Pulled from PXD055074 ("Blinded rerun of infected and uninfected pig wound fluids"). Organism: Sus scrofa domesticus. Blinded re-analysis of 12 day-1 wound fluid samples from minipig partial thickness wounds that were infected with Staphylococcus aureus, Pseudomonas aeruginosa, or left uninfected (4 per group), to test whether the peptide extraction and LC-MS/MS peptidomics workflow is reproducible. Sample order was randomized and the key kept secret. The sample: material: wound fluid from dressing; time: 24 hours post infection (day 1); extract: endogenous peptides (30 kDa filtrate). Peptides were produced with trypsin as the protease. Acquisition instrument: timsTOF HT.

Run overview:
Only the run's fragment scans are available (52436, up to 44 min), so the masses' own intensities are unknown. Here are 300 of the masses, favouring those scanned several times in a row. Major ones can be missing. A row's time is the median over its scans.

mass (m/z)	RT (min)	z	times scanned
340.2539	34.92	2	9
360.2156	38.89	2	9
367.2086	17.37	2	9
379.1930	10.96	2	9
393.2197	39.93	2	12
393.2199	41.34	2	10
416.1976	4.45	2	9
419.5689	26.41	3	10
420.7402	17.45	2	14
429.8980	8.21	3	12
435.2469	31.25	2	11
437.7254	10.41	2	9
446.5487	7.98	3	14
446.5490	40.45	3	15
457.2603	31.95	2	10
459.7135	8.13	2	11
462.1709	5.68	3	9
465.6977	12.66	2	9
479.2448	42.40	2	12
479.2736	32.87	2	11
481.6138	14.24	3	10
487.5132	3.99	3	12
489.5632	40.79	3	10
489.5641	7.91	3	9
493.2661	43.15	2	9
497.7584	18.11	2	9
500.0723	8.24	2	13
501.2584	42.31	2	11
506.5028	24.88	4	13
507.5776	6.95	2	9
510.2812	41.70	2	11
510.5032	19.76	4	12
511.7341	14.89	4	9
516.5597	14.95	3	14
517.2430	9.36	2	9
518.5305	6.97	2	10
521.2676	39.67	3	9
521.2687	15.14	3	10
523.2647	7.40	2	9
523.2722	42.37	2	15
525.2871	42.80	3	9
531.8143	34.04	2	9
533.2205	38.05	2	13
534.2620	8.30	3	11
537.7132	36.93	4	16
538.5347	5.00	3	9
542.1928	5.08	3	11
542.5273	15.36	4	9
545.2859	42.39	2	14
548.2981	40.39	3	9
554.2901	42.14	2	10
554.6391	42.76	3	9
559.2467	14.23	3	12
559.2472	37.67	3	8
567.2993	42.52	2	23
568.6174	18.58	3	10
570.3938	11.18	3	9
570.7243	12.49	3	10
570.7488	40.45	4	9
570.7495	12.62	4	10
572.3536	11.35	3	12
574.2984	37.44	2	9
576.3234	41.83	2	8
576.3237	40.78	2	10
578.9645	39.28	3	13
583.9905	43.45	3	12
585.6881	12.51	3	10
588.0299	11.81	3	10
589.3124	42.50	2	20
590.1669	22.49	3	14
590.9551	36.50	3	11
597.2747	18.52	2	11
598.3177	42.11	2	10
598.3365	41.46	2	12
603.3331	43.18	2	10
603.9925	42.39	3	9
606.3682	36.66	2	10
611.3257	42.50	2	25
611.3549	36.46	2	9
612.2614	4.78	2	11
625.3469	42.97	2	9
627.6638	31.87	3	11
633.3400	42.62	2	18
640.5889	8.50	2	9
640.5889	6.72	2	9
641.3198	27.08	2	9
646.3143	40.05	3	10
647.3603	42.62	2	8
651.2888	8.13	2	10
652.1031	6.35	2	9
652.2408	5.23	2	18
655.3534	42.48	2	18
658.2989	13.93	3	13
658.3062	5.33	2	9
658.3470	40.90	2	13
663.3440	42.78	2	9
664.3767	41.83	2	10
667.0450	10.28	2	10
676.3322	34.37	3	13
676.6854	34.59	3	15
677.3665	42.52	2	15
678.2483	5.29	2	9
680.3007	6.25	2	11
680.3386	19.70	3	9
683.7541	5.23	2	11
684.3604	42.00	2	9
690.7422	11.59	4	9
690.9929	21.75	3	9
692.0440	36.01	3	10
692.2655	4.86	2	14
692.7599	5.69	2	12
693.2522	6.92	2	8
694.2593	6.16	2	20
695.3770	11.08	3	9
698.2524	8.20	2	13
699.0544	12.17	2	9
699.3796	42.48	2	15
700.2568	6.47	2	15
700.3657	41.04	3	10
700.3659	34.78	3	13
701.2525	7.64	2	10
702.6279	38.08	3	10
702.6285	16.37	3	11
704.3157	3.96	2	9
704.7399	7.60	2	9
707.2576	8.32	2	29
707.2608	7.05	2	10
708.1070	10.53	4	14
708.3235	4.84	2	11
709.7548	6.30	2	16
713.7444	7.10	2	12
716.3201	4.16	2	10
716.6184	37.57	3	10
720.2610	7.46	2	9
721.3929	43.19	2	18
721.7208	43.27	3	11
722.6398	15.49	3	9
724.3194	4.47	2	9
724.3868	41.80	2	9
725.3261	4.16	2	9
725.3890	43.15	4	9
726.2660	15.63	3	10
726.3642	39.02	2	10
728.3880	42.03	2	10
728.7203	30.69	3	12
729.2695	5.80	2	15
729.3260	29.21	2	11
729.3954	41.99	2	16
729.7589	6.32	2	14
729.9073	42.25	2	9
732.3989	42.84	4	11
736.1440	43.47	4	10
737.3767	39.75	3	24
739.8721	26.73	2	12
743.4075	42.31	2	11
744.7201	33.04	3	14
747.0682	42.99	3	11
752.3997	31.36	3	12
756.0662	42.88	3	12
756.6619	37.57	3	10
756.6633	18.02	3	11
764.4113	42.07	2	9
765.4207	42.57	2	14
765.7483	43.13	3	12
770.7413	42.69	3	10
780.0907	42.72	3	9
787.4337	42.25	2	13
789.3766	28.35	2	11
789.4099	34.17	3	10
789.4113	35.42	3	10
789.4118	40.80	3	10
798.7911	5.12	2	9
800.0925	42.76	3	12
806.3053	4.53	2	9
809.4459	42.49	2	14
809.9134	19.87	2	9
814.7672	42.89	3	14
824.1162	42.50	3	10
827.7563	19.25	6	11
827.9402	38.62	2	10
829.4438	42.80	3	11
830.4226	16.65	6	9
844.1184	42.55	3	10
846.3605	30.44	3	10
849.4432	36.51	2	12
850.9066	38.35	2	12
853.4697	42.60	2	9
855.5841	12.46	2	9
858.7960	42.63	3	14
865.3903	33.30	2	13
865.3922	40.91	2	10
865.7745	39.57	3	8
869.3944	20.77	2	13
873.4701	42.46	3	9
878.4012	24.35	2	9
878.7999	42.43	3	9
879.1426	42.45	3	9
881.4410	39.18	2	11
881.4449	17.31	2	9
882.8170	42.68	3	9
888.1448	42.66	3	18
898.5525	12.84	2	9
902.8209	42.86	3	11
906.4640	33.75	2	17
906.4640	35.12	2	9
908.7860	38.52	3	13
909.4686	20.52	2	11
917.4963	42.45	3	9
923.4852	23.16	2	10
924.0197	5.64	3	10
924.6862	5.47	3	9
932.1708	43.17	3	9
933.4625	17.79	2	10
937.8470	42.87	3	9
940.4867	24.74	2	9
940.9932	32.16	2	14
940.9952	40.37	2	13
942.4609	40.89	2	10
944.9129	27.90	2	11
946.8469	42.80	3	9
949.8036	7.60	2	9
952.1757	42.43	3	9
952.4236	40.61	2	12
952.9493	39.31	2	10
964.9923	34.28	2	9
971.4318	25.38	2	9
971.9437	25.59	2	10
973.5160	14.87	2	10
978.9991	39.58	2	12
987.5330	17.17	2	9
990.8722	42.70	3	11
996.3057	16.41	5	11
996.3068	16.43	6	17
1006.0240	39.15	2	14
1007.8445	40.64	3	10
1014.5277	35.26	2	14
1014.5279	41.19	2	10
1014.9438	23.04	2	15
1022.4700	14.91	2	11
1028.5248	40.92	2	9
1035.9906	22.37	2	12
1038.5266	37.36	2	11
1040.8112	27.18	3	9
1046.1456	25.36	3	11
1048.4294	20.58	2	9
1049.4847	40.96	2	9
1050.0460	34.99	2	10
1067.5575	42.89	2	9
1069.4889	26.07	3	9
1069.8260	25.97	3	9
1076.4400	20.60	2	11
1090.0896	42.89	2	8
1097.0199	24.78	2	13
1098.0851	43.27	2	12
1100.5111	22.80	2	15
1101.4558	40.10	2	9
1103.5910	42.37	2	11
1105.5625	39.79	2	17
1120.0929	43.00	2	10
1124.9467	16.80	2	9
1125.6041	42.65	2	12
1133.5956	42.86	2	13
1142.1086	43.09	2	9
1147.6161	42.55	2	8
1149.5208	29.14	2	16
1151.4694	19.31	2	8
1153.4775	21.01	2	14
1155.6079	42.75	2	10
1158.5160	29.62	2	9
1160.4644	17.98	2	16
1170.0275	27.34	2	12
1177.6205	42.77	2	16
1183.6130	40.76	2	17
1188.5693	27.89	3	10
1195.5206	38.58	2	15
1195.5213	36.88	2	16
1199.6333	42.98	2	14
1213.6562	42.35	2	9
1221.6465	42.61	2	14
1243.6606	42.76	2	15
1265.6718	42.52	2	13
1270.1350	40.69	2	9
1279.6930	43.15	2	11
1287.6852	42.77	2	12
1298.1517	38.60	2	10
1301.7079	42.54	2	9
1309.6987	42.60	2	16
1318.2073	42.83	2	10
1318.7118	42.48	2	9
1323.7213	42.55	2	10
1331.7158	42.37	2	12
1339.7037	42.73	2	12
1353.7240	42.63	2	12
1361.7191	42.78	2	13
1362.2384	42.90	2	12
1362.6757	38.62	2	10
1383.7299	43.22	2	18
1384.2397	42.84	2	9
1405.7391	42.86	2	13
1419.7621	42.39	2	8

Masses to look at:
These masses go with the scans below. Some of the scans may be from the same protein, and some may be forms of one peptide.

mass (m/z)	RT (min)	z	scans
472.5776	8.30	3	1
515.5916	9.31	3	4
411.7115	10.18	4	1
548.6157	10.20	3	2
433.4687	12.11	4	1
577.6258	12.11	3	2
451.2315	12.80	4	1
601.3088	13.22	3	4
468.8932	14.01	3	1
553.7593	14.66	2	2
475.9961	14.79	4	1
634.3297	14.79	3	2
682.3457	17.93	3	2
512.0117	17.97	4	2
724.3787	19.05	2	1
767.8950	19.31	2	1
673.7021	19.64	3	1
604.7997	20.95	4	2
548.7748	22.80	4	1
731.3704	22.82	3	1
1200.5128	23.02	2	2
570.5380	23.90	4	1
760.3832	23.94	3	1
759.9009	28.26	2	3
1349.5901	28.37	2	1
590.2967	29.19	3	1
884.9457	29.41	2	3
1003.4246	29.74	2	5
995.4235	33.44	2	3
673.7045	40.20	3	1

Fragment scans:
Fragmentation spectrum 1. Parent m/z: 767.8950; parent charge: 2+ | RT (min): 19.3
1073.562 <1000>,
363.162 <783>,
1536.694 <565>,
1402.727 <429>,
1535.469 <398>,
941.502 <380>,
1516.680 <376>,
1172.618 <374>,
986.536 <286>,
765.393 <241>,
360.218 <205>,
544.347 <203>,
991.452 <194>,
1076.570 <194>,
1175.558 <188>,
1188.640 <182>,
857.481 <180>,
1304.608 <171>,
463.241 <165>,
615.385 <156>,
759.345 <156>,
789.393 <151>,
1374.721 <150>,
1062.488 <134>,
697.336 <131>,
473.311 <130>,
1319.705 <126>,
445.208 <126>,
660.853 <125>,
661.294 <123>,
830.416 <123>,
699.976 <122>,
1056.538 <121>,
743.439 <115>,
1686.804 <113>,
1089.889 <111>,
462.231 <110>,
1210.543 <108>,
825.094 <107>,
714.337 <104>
Interpreted peaks: 1073.562 y10, 363.162 b3, 1402.727 b13, 1172.618 y11, 986.536 y9, 360.218 y3, 544.347 y5, 991.452 b9, 1175.558 b11, 857.481 y8, 615.385 y6, 1062.488 b10, 473.311 y4, 1319.705 y12, 445.208 b4-NH3, 661.294 b6-NH3, 1056.538 y10-NH3, 743.439 y7, 462.231 b4
Matches:
1. SQFVSENQAALKVN	0.99
Source protein: NmrA-like family domain-containing protein 1 (LOC110256379, A0A8D1A0W0)

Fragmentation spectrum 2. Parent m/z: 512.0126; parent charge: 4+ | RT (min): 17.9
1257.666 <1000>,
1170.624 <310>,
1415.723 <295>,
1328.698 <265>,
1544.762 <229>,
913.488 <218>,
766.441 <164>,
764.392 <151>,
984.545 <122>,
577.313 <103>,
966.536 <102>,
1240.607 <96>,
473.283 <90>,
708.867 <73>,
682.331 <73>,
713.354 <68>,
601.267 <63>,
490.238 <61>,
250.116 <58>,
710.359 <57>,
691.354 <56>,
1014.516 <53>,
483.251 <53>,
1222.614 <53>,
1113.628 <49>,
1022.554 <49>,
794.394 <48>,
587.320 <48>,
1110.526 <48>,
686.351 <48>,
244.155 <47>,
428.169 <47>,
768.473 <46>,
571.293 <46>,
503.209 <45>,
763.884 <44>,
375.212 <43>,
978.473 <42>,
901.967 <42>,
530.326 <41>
Interpreted peaks: 1257.666 y12, 1170.624 y11, 1415.723 y14, 1328.698 y13, 1544.762 y15, 984.545 y9, 577.313 y11-NH3 2+, 966.536 y9-H2O, 483.251 b6-H2O, 763.884 y15-H2O 2+, 375.212 y7-NH3 2+, 530.326 y5
Matches:
1. SGVASVESASGEAFHVGKTPK	0.90
Source protein: Alpha-2-HS-glycoprotein (AHSG, P29700)

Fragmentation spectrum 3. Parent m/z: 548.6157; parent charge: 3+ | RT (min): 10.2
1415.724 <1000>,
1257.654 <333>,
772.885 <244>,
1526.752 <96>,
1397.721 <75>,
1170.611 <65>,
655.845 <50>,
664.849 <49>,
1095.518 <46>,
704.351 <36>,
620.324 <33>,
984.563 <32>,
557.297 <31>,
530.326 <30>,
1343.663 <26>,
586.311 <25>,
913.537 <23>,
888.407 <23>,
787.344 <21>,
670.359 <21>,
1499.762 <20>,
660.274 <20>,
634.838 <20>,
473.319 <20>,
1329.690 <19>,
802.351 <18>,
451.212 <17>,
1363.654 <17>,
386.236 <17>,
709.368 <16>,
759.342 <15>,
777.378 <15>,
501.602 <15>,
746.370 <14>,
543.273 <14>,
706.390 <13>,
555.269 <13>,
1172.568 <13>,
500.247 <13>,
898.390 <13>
Compared with scan 2, this peptide measures about 401.20 Da lighter. Recurring here: scan 2's y5, y9, y11, y12 and y14.
Interpreted peaks: 1415.724 y14, 1257.654 y12, 772.885 y15 2+, 1526.752 y15-H2O, 1397.721 y14-H2O, 1170.611 y11, 655.845 y13-H2O 2+, 664.849 y13 2+, 620.324 y12-H2O 2+, 984.563 y9, 557.297 y10 2+, 530.326 y5, 913.537 y8, 660.274 b7, 386.236 int. VGKT
Matches:
1. VESASGEAFHVGKTPK	0.99
Source protein: Alpha-2-HS-glycoprotein (AHSG, P29700)

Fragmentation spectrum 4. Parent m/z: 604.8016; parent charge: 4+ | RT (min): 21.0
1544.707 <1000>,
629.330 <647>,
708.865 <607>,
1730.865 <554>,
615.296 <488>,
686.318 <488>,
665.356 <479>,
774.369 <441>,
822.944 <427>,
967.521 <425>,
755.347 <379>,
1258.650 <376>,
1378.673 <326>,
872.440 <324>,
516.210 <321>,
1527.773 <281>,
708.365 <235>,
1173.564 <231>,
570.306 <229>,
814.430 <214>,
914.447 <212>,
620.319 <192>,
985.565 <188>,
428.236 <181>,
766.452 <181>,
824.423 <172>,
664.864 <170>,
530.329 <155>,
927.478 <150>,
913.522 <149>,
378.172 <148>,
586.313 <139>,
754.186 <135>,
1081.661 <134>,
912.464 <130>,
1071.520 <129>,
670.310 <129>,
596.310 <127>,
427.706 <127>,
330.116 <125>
Interpreted peaks: 629.330 y12 2+, 1730.865 y17, 615.296 b6, 686.318 b7, 967.521 y9-NH3, 755.347 b8-H2O, 516.210 b5, 708.365 y14 2+, 620.319 y12-H2O 2+, 766.452 y7, 530.329 y5, 913.522 y8, 378.172 b8-H2O 2+, 427.706 b9-H2O 2+
Matches:
1. HSFSGVASVESASGEAFHVGKTPK	0.90
Source protein: Alpha-2-HS-glycoprotein (AHSG, P29700)

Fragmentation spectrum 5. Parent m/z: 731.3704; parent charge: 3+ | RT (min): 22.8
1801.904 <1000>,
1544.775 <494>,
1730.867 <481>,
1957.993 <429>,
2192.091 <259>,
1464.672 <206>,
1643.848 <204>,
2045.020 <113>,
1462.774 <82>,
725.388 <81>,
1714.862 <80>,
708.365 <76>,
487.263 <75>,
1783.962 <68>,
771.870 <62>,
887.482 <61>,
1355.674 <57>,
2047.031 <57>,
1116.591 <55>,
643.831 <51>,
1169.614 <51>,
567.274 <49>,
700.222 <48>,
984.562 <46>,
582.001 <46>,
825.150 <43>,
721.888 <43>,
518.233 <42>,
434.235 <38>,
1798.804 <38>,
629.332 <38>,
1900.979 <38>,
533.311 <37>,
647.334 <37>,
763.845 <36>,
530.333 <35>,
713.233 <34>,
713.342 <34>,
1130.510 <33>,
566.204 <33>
Against scan 2, the neutral mass is about 147.07 Da heavier. Recurring here: that scan's y5, y9 and y15.
Interpreted peaks: 1801.904 y18, 1544.775 y15, 1730.867 y17, 1957.993 y20, 2192.091 p, 1643.848 y16, 2045.020 y21, 708.365 y14 2+, 984.562 y9, 629.332 y12 2+, 1900.979 y19, 530.333 y5
Matches:
1. FSGVASVESASGEAFHVGKTPK	0.99
Source protein: Alpha-2-HS-glycoprotein (AHSG, P29700)

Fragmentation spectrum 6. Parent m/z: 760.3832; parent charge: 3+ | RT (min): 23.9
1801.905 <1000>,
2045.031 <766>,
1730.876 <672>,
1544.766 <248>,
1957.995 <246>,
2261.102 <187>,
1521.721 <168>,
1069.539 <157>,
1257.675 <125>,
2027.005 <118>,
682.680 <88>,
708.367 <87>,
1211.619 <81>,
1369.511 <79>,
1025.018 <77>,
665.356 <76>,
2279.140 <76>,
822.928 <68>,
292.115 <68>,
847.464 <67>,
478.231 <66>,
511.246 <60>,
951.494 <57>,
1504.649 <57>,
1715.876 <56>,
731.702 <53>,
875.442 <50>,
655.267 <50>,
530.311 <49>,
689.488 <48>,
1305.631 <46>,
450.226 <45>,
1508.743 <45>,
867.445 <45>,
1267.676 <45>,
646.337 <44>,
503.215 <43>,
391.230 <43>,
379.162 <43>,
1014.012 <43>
Compared with scan 5, this peptide measures about 87.04 Da heavier. Shared peaks include that scan's y14 2+, y15, y17, y18, y20 and y21.
Interpreted peaks: 1801.905 y18, 2045.031 y21, 1730.876 y17, 1544.766 y15, 1957.995 y20, 1257.675 y12, 2027.005 y21-H2O, 708.367 y14 2+, 2279.140 p, 478.231 b5, 379.162 b4, 1014.012 y21-H2O 2+
Matches:
1. SFSGVASVESASGEAFHVGKTPK	0.85
2. none of these	0.15
Source protein: Alpha-2-HS-glycoprotein (AHSG, P29700)

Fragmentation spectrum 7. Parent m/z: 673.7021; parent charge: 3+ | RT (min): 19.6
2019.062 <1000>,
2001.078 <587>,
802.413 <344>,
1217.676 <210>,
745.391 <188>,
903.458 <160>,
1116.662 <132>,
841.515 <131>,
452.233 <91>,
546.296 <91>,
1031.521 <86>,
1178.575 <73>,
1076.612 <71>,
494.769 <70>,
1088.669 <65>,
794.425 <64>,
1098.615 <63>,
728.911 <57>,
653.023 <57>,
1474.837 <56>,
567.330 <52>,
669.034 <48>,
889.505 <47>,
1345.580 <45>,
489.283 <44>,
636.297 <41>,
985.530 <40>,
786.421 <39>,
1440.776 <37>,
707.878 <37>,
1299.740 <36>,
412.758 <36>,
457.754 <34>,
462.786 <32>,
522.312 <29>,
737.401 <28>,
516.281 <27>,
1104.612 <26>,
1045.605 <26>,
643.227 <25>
Interpreted peaks: 802.413 y9, 1217.676 b12, 745.391 y8, 903.458 y10, 841.515 b8, 452.233 y10 2+, 546.296 y6, 1031.521 y12, 1178.575 y13, 794.425 b17 2+, 1098.615 b11-H2O, 489.283 y5, 737.401 b15 2+, 1045.605 b10
Matches:
1. (+42.01)-ASKKTIAVFGATGAQGGSVAR	0.90
Source protein: NmrA-like family domain-containing protein 1 (LOC110256379, A0A8D1A0W0)

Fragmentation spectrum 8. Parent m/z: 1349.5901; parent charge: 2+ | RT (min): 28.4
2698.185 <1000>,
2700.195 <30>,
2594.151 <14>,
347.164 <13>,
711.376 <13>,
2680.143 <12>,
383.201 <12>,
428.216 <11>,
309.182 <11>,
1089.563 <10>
Interpreted peaks: 2698.185 p, 2594.151 y24-NH3, 711.376 y6
Matches:
1. SASGESGEMM(+15.99)EGVDQVTLYSYKVQS	0.30
2. SASGESGEM(+15.99)MEGVDQVTLYSYKVQS	0.30
3. none of these	0.40
Source protein: Inter-alpha-trypsin inhibitor heavy chain H2 (A0A480SNX9), if the peptide is right

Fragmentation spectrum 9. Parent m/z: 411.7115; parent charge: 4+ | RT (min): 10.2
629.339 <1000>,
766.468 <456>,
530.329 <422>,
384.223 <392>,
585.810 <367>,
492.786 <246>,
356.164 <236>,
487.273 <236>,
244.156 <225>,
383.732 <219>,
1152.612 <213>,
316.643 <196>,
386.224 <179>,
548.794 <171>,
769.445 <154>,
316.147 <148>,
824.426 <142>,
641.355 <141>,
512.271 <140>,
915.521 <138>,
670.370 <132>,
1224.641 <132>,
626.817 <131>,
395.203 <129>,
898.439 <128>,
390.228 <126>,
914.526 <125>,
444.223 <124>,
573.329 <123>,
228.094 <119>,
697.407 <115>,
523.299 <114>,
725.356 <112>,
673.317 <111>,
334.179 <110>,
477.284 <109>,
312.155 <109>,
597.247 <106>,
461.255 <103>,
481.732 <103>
Relative to scan 4, the neutral mass is about 772.36 Da lighter. Shared peaks include scan 4's y5, y7 and y12 2+.
Interpreted peaks: 629.339 y12 2+, 766.468 y7, 530.329 y5, 384.223 int. GKTP, 585.810 y11 2+, 492.786 y9 2+, 383.732 y7 2+, 1152.612 y11-H2O, 548.794 y10-NH3 2+, 316.147 b3
Matches:
1. VESASGEAFHVGKTPK	0.90
Source protein: Alpha-2-HS-glycoprotein (AHSG, P29700)

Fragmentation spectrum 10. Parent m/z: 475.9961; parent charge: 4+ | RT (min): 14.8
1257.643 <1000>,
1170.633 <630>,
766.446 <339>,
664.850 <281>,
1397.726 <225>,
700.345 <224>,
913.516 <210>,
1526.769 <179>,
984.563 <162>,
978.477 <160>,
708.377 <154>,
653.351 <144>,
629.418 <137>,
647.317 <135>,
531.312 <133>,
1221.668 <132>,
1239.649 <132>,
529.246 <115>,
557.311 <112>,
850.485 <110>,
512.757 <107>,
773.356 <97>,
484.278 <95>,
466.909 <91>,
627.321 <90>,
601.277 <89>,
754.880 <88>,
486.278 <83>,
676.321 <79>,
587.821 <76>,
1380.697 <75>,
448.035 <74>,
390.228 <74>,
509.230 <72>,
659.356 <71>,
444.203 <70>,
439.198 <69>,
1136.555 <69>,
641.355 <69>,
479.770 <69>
Against scan 2, this peptide measures about 144.07 Da lighter. Recurring here: that scan's y9, y11 and y12.
Interpreted peaks: 1257.643 y12, 1170.633 y11, 766.446 y7, 664.850 y13 2+, 1397.726 y14-H2O, 913.516 y8, 1526.769 y15-H2O, 984.563 y9, 708.377 y14 2+, 1239.649 y12-H2O, 557.311 y10 2+, 484.278 y9-NH3 2+
Matches:
1. VASVESASGEAFHVGKTPK	0.90
Source protein: Alpha-2-HS-glycoprotein (AHSG, P29700)

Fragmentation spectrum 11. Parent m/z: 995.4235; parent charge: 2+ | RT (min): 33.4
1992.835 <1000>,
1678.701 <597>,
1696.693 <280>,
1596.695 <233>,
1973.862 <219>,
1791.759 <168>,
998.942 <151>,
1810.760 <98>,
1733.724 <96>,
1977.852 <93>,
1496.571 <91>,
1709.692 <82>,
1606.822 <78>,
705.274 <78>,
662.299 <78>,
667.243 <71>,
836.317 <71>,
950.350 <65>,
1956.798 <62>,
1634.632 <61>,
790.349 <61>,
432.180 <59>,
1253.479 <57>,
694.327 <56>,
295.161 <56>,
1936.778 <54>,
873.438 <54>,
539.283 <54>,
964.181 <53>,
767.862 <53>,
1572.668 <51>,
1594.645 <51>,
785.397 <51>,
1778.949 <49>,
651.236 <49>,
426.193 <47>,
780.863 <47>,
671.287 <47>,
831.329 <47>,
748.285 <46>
Interpreted peaks: 1791.759 b18-NH3, 705.274 b8, 836.317 b9, 432.180 b5, 1594.645 b16
Matches:
1. SASGESGEMMEGVDQVTLY	0.85
2. none of these	0.15
Source protein: Inter-alpha-trypsin inhibitor heavy chain H2 (A0A480SNX9)

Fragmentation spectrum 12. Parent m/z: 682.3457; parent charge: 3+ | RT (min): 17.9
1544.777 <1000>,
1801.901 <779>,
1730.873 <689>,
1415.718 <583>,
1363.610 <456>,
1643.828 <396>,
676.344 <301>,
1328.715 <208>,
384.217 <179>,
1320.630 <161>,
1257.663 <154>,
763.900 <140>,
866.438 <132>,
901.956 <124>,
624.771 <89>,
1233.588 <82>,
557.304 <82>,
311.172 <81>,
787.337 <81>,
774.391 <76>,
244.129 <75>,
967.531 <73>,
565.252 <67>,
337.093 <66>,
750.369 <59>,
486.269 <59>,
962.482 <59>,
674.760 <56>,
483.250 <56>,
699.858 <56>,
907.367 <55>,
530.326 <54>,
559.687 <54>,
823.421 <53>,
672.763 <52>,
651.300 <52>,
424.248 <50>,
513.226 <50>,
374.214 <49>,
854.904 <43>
Same neutral mass as scan 2, at another charge and at about the same time. Recurring here: scan 2's y5, y12, y13, y14 and y15.
Interpreted peaks: 1544.777 y15, 1801.901 b19, 1730.873 y17, 1415.718 y14, 1643.828 y16, 676.344 p-H2O 3+, 1328.715 y13, 1257.663 y12, 557.304 y10 2+, 244.129 b3, 967.531 y9-NH3, 483.250 b6-H2O, 699.858 y14-NH3 2+, 530.326 y5
Matches:
1. SGVASVESASGEAFHVGKTPK	0.99
Source protein: Alpha-2-HS-glycoprotein (AHSG, P29700)

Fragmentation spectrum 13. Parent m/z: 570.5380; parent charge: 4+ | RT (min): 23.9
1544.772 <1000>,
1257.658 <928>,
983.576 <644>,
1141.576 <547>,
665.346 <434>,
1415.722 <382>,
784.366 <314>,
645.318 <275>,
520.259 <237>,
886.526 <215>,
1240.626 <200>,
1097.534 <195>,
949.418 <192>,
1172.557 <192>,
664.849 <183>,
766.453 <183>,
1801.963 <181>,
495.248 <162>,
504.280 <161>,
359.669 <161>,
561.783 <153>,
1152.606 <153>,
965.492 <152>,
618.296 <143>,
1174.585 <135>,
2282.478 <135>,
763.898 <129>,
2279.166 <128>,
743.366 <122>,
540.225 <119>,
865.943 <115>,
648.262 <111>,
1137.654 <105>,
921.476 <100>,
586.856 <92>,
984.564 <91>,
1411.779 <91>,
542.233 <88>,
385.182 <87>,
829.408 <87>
Against scan 2, this peptide measures about 234.10 Da heavier. Shared peaks include scan 2's y9, y12, y14 and y15.
Interpreted peaks: 1544.772 y15, 1257.658 y12, 1415.722 y14, 1240.626 y12-NH3, 664.849 y13 2+, 766.453 y7, 1152.606 y11-H2O, 618.296 b7-H2O, 763.898 y15-H2O 2+, 865.943 y17 2+, 984.564 y9
Matches:
1. SFSGVASVESASGEAFHVGKTPK	0.90
Source protein: Alpha-2-HS-glycoprotein (AHSG, P29700)

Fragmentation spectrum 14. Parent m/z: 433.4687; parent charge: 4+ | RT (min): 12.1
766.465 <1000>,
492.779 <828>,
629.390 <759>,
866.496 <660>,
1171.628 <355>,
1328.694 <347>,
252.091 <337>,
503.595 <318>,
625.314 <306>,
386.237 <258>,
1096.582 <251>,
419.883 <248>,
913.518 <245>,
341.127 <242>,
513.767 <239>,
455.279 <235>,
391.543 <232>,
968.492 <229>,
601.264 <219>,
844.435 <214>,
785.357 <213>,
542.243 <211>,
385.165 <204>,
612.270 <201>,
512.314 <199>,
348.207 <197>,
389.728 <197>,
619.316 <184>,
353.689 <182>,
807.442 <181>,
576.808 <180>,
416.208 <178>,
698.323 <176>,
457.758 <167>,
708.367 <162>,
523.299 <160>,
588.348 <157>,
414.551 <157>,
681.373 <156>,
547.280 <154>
Compared with scan 4, the neutral mass is about 685.33 Da lighter. Shared peaks include that scan's y7, y8 and y14 2+.
Interpreted peaks: 766.465 y7, 492.779 y9 2+, 629.390 y6, 1328.694 y13, 386.237 int. VGKT, 1096.582 y10-NH3, 419.883 y12 3+, 913.518 y8, 601.264 b12 2+, 385.165 b4-H2O, 512.314 y5-H2O, 576.808 y11-H2O 2+, 708.367 y14 2+
Matches:
1. SVESASGEAFHVGKTPK	0.75
2. none of these	0.25
Source protein: Alpha-2-HS-glycoprotein (AHSG, P29700), if the peptide is right

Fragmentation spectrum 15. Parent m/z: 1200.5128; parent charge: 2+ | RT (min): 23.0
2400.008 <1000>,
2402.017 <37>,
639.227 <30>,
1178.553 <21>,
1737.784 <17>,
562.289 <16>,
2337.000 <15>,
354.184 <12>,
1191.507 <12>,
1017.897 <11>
Interpreted peaks: 2400.008 p, 1191.507 p-H2O 2+
Matches:
1. SASGESGEM(+15.99)M(+15.99)EGVDQVTLYSYK	0.60
2. none of these	0.40
Source protein: Inter-alpha-trypsin inhibitor heavy chain H2 (A0A480SNX9), if the peptide is right

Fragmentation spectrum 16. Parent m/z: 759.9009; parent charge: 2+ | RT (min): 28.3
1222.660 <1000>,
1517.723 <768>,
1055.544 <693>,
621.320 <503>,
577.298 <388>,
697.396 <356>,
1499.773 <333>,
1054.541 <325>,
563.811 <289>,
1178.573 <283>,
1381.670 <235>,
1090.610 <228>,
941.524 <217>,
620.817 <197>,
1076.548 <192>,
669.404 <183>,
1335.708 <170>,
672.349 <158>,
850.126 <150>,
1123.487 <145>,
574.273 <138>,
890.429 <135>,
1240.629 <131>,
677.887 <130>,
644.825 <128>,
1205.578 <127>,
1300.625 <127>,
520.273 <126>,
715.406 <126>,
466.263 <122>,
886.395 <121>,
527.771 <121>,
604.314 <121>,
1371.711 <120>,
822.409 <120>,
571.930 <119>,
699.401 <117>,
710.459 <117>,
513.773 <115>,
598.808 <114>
Interpreted peaks: 577.298 b10 2+, 697.396 b6, 1054.541 b9, 620.817 b11 2+, 669.404 a6, 1335.708 b12-H2O, 1240.629 b11, 644.825 y11-NH3 2+, 527.771 b9 2+, 822.409 y7
Matches:
1. NVKQNIQDNVSLF	0.55
2. none of these	0.45
Source protein: Inter-alpha-trypsin inhibitor heavy chain H2 (A0A480SNX9), if the peptide is right

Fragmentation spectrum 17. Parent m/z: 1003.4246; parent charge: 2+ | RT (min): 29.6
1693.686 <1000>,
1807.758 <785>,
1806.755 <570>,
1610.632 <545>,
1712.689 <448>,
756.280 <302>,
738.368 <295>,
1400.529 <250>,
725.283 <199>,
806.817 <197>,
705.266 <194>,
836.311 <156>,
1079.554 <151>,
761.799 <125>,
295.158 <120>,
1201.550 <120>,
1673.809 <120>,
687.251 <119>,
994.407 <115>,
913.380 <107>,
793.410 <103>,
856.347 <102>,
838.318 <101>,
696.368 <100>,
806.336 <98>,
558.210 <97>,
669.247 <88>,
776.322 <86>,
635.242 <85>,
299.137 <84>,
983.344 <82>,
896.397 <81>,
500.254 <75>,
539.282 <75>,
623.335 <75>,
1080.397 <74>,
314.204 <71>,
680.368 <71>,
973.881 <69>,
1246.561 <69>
Compared with scan 11, the neutral mass is about 16.00 Da heavier. The peaks in common include that scan's b8 and b9. Moved by the same mass: that scan's b16 to 1610.632.
Interpreted peaks: 1693.686 b17-H2O, 1807.758 b18-H2O isotope, 1806.755 b18-H2O, 1610.632 b16, 738.368 y6, 705.266 b8, 836.311 b9, 687.251 b8-H2O, 994.407 p-H2O 2+, 558.210 b7-H2O, 983.344 b10, 623.335 y5
Matches:
1. SASGESGEMM(+15.99)EGVDQVTLY	0.90
Source protein: Inter-alpha-trypsin inhibitor heavy chain H2 (A0A480SNX9)

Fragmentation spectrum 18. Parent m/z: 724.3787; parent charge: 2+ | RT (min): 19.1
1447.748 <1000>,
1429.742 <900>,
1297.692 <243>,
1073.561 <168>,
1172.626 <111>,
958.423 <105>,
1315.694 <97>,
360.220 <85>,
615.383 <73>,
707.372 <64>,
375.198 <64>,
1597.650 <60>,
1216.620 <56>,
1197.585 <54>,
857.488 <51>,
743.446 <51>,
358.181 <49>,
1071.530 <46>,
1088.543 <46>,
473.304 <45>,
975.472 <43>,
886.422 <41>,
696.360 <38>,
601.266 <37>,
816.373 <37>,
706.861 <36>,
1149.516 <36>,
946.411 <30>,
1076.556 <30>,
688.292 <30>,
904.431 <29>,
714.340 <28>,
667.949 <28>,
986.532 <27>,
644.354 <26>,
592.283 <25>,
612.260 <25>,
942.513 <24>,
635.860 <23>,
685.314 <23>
Relative to scan 1, the neutral mass is about 87.03 Da lighter. The peaks in common include that scan's y3, y4, y6, y7, y8, y9, y10 and y11. Moved by the same mass: that scan's b4 to 375.198 (b3 here), b9 to 904.431 (b8 here), b10 to 975.472 (b9 here), b11 to 1088.543 (b10 here), b13 to 1315.694 (b12 here).
Interpreted peaks: 1447.748 p, 1297.692 b12-H2O, 1073.561 y10, 1172.626 y11, 958.423 b9-NH3, 1315.694 b12, 360.220 y3, 615.383 y6, 375.198 b3, 1216.620 b11, 857.488 y8, 743.446 y7, 358.181 b3-NH3, 1071.530 b10-NH3, 1088.543 b10, 473.304 y4, 975.472 b9, 886.422 b8-H2O, 688.292 b6-NH3, 904.431 b8, 986.532 y9
Matches:
1. QFVSENQAALKVN	0.99
Source protein: NmrA-like family domain-containing protein 1 (LOC110256379, A0A8D1A0W0)

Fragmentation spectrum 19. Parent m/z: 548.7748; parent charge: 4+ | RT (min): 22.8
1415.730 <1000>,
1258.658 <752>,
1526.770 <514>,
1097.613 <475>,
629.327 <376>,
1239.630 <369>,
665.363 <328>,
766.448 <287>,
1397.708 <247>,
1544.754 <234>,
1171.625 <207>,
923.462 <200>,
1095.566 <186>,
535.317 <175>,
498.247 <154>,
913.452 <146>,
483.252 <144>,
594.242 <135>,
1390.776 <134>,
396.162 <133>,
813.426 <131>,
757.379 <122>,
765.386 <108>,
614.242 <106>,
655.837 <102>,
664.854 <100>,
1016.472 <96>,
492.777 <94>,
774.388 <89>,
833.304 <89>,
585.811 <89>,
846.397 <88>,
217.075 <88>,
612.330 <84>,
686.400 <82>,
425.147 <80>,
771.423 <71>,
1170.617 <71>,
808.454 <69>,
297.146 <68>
Compared with scan 13, the neutral mass is about 87.05 Da lighter. Recurring here: that scan's y7, y14 and y15. Moved by the same mass: scan 13's y12 to 1170.617 (y11 here).
Interpreted peaks: 1415.730 y14, 629.327 y12 2+, 1239.630 y12-H2O, 766.448 y7, 1397.708 y14-H2O, 1544.754 y15, 655.837 y13-H2O 2+, 492.777 y9 2+, 585.811 y11 2+, 846.397 b9-H2O, 1170.617 y11
Matches:
1. FSGVASVESASGEAFHVGKTPK	0.90
Source protein: Alpha-2-HS-glycoprotein (AHSG, P29700)

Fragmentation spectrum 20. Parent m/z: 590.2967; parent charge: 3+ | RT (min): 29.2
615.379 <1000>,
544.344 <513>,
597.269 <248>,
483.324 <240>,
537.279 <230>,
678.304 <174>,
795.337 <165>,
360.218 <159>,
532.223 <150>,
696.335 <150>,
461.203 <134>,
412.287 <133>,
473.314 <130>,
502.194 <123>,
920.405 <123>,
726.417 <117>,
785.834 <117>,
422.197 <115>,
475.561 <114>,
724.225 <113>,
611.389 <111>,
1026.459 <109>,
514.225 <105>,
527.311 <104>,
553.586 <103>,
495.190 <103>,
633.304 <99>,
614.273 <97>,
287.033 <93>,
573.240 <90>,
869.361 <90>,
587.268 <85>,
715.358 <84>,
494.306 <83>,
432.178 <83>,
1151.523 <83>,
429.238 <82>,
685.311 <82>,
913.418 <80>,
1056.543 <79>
Relative to scan 1, this peptide measures about 234.09 Da heavier. Shared peaks include scan 1's y3, y4, y5 and y6. Moved by the same mass: that scan's b3 to 597.269 (b5 here), b4 to 696.335 (b6 here).
Interpreted peaks: 615.379 y6, 544.344 y5, 597.269 b5, 537.279 y10 2+, 360.218 y3, 696.335 b6, 473.314 y4, 726.417 y7-NH3, 1026.459 b9, 527.311 y5-NH3, 429.238 y8 2+, 1056.543 y10-NH3
Matches:
1. SFSQFVSENQAALKVN	0.99
Source protein: NmrA-like family domain-containing protein 1 (LOC110256379, A0A8D1A0W0)

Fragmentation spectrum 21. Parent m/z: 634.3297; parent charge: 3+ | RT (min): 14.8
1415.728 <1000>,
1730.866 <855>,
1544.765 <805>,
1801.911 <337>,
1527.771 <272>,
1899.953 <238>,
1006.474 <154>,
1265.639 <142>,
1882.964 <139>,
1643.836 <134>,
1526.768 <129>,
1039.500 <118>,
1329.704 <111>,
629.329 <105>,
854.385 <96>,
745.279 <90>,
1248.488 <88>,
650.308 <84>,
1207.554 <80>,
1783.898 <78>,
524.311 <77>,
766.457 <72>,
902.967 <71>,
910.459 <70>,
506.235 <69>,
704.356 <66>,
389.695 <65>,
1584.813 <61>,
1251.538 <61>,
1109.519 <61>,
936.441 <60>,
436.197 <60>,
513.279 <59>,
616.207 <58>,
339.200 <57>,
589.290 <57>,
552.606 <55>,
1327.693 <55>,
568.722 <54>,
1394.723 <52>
Against scan 12, the neutral mass is about 144.05 Da lighter. Recurring here: scan 12's y14, y15, y16 and y17.
Interpreted peaks: 1415.728 y14, 1730.866 y17, 1544.765 y15, 1801.911 y18, 1643.836 y16, 1526.768 y15-H2O, 629.329 y12 2+, 1783.898 y18-H2O, 766.457 y7, 339.200 b4-H2O
Matches:
1. VASVESASGEAFHVGKTPK	0.65
2. none of these	0.35
Source protein: Alpha-2-HS-glycoprotein (AHSG, P29700), if the peptide is right

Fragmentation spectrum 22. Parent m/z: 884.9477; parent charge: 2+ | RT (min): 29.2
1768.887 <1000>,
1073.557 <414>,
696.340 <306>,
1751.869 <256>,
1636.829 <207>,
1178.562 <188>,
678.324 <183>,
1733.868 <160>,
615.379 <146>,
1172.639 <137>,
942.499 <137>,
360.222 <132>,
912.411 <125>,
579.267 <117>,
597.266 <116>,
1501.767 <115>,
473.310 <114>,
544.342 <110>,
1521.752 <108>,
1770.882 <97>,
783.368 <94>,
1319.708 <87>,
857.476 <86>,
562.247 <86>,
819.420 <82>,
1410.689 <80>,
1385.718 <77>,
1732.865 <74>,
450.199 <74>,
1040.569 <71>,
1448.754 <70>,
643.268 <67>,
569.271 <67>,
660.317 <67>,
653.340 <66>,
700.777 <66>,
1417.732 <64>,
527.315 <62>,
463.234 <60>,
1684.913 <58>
The same neutral mass as scan 20, in a different charge state and at about the same time. Shared peaks include that scan's b5, b6, y3, y4, y5 and y6.
Interpreted peaks: 1768.887 p, 1073.557 y10, 696.340 b6, 1636.829 b15, 678.324 b6-H2O, 615.379 y6, 1172.639 y11, 360.222 y3, 912.411 b8, 579.267 b5-H2O, 597.266 b5, 473.310 y4, 544.342 y5, 783.368 b7, 1319.708 y12, 857.476 y8, 450.199 b4, 569.271 a5, 527.315 y5-NH3
Matches:
1. SFSQFVSENQAALKVN	0.99
Source protein: NmrA-like family domain-containing protein 1 (LOC110256379, A0A8D1A0W0)

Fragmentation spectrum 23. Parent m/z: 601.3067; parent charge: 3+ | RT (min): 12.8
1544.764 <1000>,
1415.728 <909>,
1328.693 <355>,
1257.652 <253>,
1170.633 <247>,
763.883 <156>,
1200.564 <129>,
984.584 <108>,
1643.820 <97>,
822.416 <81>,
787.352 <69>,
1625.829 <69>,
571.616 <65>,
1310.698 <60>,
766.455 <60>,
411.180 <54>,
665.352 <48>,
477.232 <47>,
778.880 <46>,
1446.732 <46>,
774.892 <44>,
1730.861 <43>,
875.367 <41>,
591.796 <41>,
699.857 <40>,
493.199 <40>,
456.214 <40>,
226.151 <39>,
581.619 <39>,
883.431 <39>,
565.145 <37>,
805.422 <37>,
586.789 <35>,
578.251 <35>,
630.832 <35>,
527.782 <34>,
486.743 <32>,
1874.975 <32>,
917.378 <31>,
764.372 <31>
Against scan 10, this peptide measures about 99.06 Da lighter. Shared peaks include that scan's y7, y11 and y12.
Interpreted peaks: 1544.764 y15, 1415.728 y14, 1328.693 y13, 1257.652 y12, 1170.633 y11, 763.883 y15-H2O 2+, 1643.820 y16, 822.416 y16 2+, 1625.829 y16-H2O, 766.455 y7, 1730.861 y17, 699.857 y14-NH3 2+, 456.214 b5-H2O, 578.251 b12-H2O 2+, 764.372 y15-NH3 2+
Matches:
1. ASVESASGEAFHVGKTPK	0.90
Source protein: Alpha-2-HS-glycoprotein (AHSG, P29700)

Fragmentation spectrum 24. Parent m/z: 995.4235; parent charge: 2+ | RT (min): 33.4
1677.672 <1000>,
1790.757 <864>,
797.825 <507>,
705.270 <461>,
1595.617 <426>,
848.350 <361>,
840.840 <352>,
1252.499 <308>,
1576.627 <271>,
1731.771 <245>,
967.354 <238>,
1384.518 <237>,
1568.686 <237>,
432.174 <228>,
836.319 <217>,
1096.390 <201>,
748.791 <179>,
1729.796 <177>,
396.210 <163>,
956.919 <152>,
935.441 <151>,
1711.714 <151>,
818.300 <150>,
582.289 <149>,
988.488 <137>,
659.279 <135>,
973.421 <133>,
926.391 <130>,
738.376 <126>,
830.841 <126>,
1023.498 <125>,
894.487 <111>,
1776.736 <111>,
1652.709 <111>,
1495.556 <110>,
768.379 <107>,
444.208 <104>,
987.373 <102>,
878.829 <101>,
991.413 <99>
The same precursor as scan 11 and at about the same time. Shared peaks include scan 11's b5, b8 and b9.
Interpreted peaks: 1677.672 b17-H2O, 1790.757 b18-H2O, 705.270 b8, 1252.499 b13, 1576.627 b16-H2O, 967.354 b10, 432.174 b5, 836.319 b9, 1096.390 b11, 396.210 y3, 818.300 b9-H2O, 738.376 y6, 1023.498 y9, 1495.556 b15, 444.208 int. DQVT
Matches:
1. SASGESGEMMEGVDQVTLY	0.90
Source protein: Inter-alpha-trypsin inhibitor heavy chain H2 (A0A480SNX9)

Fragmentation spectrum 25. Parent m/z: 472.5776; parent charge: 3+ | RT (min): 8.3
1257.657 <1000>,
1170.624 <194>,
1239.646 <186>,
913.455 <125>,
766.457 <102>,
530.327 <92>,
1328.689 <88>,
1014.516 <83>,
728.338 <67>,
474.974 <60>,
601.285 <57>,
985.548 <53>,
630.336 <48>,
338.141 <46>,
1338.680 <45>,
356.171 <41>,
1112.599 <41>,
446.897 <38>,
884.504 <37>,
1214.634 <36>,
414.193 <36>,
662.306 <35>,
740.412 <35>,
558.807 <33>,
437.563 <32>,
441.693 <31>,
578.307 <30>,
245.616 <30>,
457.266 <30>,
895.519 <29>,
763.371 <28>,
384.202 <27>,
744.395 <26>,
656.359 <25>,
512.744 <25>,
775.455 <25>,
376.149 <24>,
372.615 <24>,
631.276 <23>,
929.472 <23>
Relative to scan 3, the neutral mass is about 228.11 Da lighter. Shared peaks include scan 3's y5, y11 and y12.
Interpreted peaks: 1257.657 y12, 1170.624 y11, 1239.646 y12-H2O, 766.457 y7, 530.327 y5, 1328.689 y13, 356.171 int. AFH, 457.266 y8 2+, 895.519 y8-H2O, 384.202 int. FHV
Matches:
1. SASGEAFHVGKTPK	0.65
2. none of these	0.35
Source protein: Alpha-2-HS-glycoprotein (AHSG, P29700), if the peptide is right

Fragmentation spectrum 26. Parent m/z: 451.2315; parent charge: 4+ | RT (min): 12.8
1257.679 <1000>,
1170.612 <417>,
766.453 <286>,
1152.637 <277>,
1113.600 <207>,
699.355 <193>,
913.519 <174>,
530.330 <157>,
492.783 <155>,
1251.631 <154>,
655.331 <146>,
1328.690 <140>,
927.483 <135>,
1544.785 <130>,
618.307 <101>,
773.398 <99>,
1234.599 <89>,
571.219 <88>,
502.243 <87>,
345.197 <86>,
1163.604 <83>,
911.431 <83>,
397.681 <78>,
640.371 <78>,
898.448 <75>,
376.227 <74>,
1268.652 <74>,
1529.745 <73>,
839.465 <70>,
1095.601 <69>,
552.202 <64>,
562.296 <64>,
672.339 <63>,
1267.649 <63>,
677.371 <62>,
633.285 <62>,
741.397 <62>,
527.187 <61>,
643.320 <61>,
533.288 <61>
Same neutral mass as scan 23, in a different charge state and at about the same time. The peaks in common include that scan's y7, y11, y13 and y15.
Interpreted peaks: 1170.612 y11, 766.453 y7, 1113.600 y10, 699.355 y14-H2O 2+, 913.519 y8, 530.330 y5, 492.783 y9 2+, 1328.690 y13, 1544.785 y15, 1095.601 y10-H2O
Matches:
1. ASVESASGEAFHVGKTPK	0.99
Source protein: Alpha-2-HS-glycoprotein (AHSG, P29700)

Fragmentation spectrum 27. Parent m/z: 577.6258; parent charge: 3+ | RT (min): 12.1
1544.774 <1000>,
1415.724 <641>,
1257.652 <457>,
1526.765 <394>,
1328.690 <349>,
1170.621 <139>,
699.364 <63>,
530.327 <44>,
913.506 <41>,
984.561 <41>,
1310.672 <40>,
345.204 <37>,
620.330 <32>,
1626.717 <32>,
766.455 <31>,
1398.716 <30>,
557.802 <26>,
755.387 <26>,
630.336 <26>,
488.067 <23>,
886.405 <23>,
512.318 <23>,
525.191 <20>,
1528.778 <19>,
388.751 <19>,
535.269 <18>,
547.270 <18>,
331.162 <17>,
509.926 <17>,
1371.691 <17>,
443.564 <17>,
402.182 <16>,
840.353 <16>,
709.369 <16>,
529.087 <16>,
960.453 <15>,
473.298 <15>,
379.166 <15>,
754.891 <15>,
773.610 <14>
Relative to scan 26, the neutral mass is about 71.04 Da lighter. Shared peaks include that scan's y5, y7, y11, y13 and y15.
Interpreted peaks: 1544.774 y15, 1415.724 y14, 1257.652 y12, 1526.765 y15-H2O, 1328.690 y13, 1170.621 y11, 699.364 y14-H2O 2+, 530.327 y5, 984.561 y9, 1310.672 y13-H2O, 620.330 y12-H2O 2+, 766.455 y7, 512.318 y5-H2O
Matches:
1. SVESASGEAFHVGKTPK	0.99
Source protein: Alpha-2-HS-glycoprotein (AHSG, P29700)

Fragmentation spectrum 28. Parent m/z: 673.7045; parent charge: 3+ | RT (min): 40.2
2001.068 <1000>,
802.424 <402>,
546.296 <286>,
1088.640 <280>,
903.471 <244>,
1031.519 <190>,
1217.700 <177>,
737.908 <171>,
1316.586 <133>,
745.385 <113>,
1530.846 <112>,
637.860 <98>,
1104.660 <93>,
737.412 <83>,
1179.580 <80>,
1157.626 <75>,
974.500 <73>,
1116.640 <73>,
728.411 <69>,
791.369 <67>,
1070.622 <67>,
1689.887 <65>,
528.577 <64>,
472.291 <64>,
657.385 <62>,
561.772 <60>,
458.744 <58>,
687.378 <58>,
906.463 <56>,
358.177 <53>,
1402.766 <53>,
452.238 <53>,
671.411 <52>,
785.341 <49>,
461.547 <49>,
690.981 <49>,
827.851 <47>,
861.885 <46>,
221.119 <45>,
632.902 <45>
Same precursor as scan 7, but 21 min later. The peaks in common include that scan's b12, b15 2+, y6, y8, y9, y10, y10 2+ and y12.
Interpreted peaks: 802.424 y9, 546.296 y6, 903.471 y10, 1031.519 y12, 1217.700 b12, 745.385 y8, 1530.846 b16, 637.860 b13 2+, 737.412 b15 2+, 974.500 y11, 1116.640 b11, 728.411 b15-H2O 2+, 452.238 y10 2+, 671.411 b6
Matches:
1. (+42.01)-ASKKTIAVFGATGAQGGSVAR	0.90
Source protein: NmrA-like family domain-containing protein 1 (LOC110256379, A0A8D1A0W0)

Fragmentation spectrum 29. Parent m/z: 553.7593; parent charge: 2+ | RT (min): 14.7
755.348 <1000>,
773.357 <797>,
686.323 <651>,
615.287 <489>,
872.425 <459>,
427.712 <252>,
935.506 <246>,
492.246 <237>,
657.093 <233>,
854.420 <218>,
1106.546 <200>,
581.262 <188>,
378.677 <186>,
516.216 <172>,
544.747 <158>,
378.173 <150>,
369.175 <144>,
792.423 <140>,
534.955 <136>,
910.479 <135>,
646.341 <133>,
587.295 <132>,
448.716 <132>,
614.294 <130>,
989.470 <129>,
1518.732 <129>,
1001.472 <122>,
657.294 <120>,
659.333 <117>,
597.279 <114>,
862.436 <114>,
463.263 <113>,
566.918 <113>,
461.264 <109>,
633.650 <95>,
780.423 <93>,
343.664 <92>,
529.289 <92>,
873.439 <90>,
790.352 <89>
Relative to scan 4, the neutral mass is about 1309.67 Da lighter. The peaks in common include that scan's b5, b6 and b7.
Interpreted peaks: 755.348 b8-H2O, 773.357 b8, 686.323 b7, 615.287 b6, 872.425 b9, 427.712 b9-H2O 2+, 854.420 b9-H2O, 516.216 b5, 544.747 p-H2O 2+, 378.173 b8-H2O 2+, 587.295 a6, 1001.472 b10, 597.279 b6-H2O, 343.664 b7 2+
Matches:
1. HSFSGVASVES	0.99
Source protein: Alpha-2-HS-glycoprotein (AHSG, P29700)

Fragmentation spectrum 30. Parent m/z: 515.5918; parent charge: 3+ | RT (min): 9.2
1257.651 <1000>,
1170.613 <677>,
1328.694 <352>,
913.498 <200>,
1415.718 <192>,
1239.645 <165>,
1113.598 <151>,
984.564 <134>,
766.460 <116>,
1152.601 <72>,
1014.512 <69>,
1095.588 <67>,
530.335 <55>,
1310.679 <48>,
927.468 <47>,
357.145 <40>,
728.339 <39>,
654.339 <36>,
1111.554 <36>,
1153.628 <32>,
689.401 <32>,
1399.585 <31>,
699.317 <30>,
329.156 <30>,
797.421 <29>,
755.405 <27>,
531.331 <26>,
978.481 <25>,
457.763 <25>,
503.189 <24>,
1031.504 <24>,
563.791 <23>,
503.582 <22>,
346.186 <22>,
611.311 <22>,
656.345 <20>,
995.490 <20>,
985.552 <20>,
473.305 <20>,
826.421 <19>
Compared with scan 3, this peptide measures about 99.07 Da lighter. Shared peaks include that scan's y5, y9, y11, y12 and y14.
Interpreted peaks: 1257.651 y12, 1170.613 y11, 1328.694 y13, 1415.718 y14, 1239.645 y12-H2O, 1113.598 y10, 984.564 y9, 766.460 y7, 1152.601 y11-H2O, 1095.588 y10-H2O, 530.335 y5, 1310.679 y13-H2O, 357.145 b4-H2O, 656.345 y13-NH3 2+, 473.305 y4
Matches:
1. ESASGEAFHVGKTPK	0.99
Source protein: Alpha-2-HS-glycoprotein (AHSG, P29700)

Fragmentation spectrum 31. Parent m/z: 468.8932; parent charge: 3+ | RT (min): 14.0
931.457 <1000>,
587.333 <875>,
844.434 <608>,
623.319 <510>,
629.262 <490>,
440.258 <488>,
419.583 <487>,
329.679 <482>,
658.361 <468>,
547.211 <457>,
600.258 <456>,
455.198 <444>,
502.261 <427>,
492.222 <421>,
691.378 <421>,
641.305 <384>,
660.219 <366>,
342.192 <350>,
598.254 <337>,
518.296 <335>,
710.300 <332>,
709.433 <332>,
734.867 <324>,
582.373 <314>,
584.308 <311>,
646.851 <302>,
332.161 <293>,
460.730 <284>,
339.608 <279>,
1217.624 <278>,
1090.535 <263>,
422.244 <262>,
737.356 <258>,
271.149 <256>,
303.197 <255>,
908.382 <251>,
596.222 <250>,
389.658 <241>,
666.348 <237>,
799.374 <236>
Against scan 27, this peptide measures about 326.20 Da lighter. Moved by the same mass: that scan's y7 to 440.258 (y4 here), y9 to 658.361 (y6 here), y11 to 844.434 (y8 here), y12 to 931.457 (y9 here).
Interpreted peaks: 931.457 y9, 587.333 y5, 844.434 y8, 440.258 y4, 329.679 y6 2+, 658.361 y6, 600.258 b7-H2O, 303.197 y3
Matches:
1. SVESASGEAFHVGK	0.90
Source protein: Alpha-2-HS-glycoprotein (AHSG, P29700)

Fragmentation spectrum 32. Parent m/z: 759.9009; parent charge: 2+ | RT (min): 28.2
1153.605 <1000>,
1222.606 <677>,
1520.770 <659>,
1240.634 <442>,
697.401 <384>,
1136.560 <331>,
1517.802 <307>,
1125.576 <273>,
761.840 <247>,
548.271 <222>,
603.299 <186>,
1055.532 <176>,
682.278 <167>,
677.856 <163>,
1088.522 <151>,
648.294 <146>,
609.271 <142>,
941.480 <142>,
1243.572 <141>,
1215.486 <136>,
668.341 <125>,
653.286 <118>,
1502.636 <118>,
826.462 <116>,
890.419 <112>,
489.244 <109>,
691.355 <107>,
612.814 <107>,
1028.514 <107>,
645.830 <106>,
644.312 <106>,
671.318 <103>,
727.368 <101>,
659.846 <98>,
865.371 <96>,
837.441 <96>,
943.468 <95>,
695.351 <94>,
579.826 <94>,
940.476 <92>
Interpreted peaks: 1153.605 b10, 1222.606 b11-H2O, 1240.634 b11, 697.401 b6, 1136.560 b10-NH3, 940.476 b8
Matches:
1. NVKQNIQDNVSLF	0.60
2. none of these	0.40
Source protein: Inter-alpha-trypsin inhibitor heavy chain H2 (A0A480SNX9), if the peptide is right

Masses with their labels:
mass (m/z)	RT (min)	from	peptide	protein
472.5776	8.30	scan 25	SASGEAFHVGKTPK (uncertain)	AHSG, if the peptide is right
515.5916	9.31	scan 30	ESASGEAFHVGKTPK	AHSG
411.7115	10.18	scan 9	VESASGEAFHVGKTPK	AHSG
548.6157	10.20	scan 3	VESASGEAFHVGKTPK	AHSG
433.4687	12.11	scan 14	SVESASGEAFHVGKTPK (uncertain)	AHSG, if the peptide is right
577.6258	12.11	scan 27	SVESASGEAFHVGKTPK	AHSG
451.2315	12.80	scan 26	ASVESASGEAFHVGKTPK	AHSG
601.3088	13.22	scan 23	ASVESASGEAFHVGKTPK	AHSG
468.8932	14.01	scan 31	SVESASGEAFHVGK	AHSG
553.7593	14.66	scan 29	HSFSGVASVES	AHSG
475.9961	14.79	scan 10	VASVESASGEAFHVGKTPK	AHSG
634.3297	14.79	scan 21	VASVESASGEAFHVGKTPK (uncertain)	AHSG, if the peptide is right
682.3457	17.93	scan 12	SGVASVESASGEAFHVGKTPK	AHSG
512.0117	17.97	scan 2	SGVASVESASGEAFHVGKTPK	AHSG
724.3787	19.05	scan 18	QFVSENQAALKVN	NmrA-like family domain-containing protein 1 (A0A8D1A0W0)
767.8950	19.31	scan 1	SQFVSENQAALKVN	NmrA-like family domain-containing protein 1 (A0A8D1A0W0)
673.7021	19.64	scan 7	(+42.01)-ASKKTIAVFGATGAQGGSVAR	NmrA-like family domain-containing protein 1 (A0A8D1A0W0)
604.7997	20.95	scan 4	HSFSGVASVESASGEAFHVGKTPK	AHSG
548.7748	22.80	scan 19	FSGVASVESASGEAFHVGKTPK	AHSG
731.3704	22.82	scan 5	FSGVASVESASGEAFHVGKTPK	AHSG
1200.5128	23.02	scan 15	SASGESGEM(+15.99)M(+15.99)EGVDQVTLYSYK (uncertain)	Inter-alpha-trypsin inhibitor heavy chain H2 (A0A480SNX9), if the peptide is right
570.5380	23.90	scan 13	SFSGVASVESASGEAFHVGKTPK	AHSG
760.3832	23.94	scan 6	SFSGVASVESASGEAFHVGKTPK	AHSG
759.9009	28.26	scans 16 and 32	NVKQNIQDNVSLF (uncertain)	Inter-alpha-trypsin inhibitor heavy chain H2 (A0A480SNX9), if the peptide is right
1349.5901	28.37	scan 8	SASGESGEMM(+15.99)EGVDQVTLYSYKVQS (only a guess)	Inter-alpha-trypsin inhibitor heavy chain H2 (A0A480SNX9), if the peptide is right
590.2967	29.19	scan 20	SFSQFVSENQAALKVN	NmrA-like family domain-containing protein 1 (A0A8D1A0W0)
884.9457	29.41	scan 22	SFSQFVSENQAALKVN	NmrA-like family domain-containing protein 1 (A0A8D1A0W0)
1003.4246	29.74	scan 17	SASGESGEMM(+15.99)EGVDQVTLY	Inter-alpha-trypsin inhibitor heavy chain H2 (A0A480SNX9)
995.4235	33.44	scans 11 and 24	SASGESGEMMEGVDQVTLY	Inter-alpha-trypsin inhibitor heavy chain H2 (A0A480SNX9)
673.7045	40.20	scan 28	(+42.01)-ASKKTIAVFGATGAQGGSVAR	NmrA-like family domain-containing protein 1 (A0A8D1A0W0)

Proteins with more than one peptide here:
- Scans 1, 7, 18, 20, 22 and 28: 4 peptides of NmrA-like family domain-containing protein 1 (LOC110256379, A0A8D1A0W0). These scans cover residues 2-22 and 284-299 of its 299 residues.
- Scans 2, 3, 4, 5, 6, 9, 10, 12, 13, 19, 23, 26, 27, 29, 30 and 31: 11 peptides of Alpha-2-HS-glycoprotein (AHSG, P29700). These scans cover residues 311-334 of its 362 residues. Scans 14, 21 and 25 may belong here too.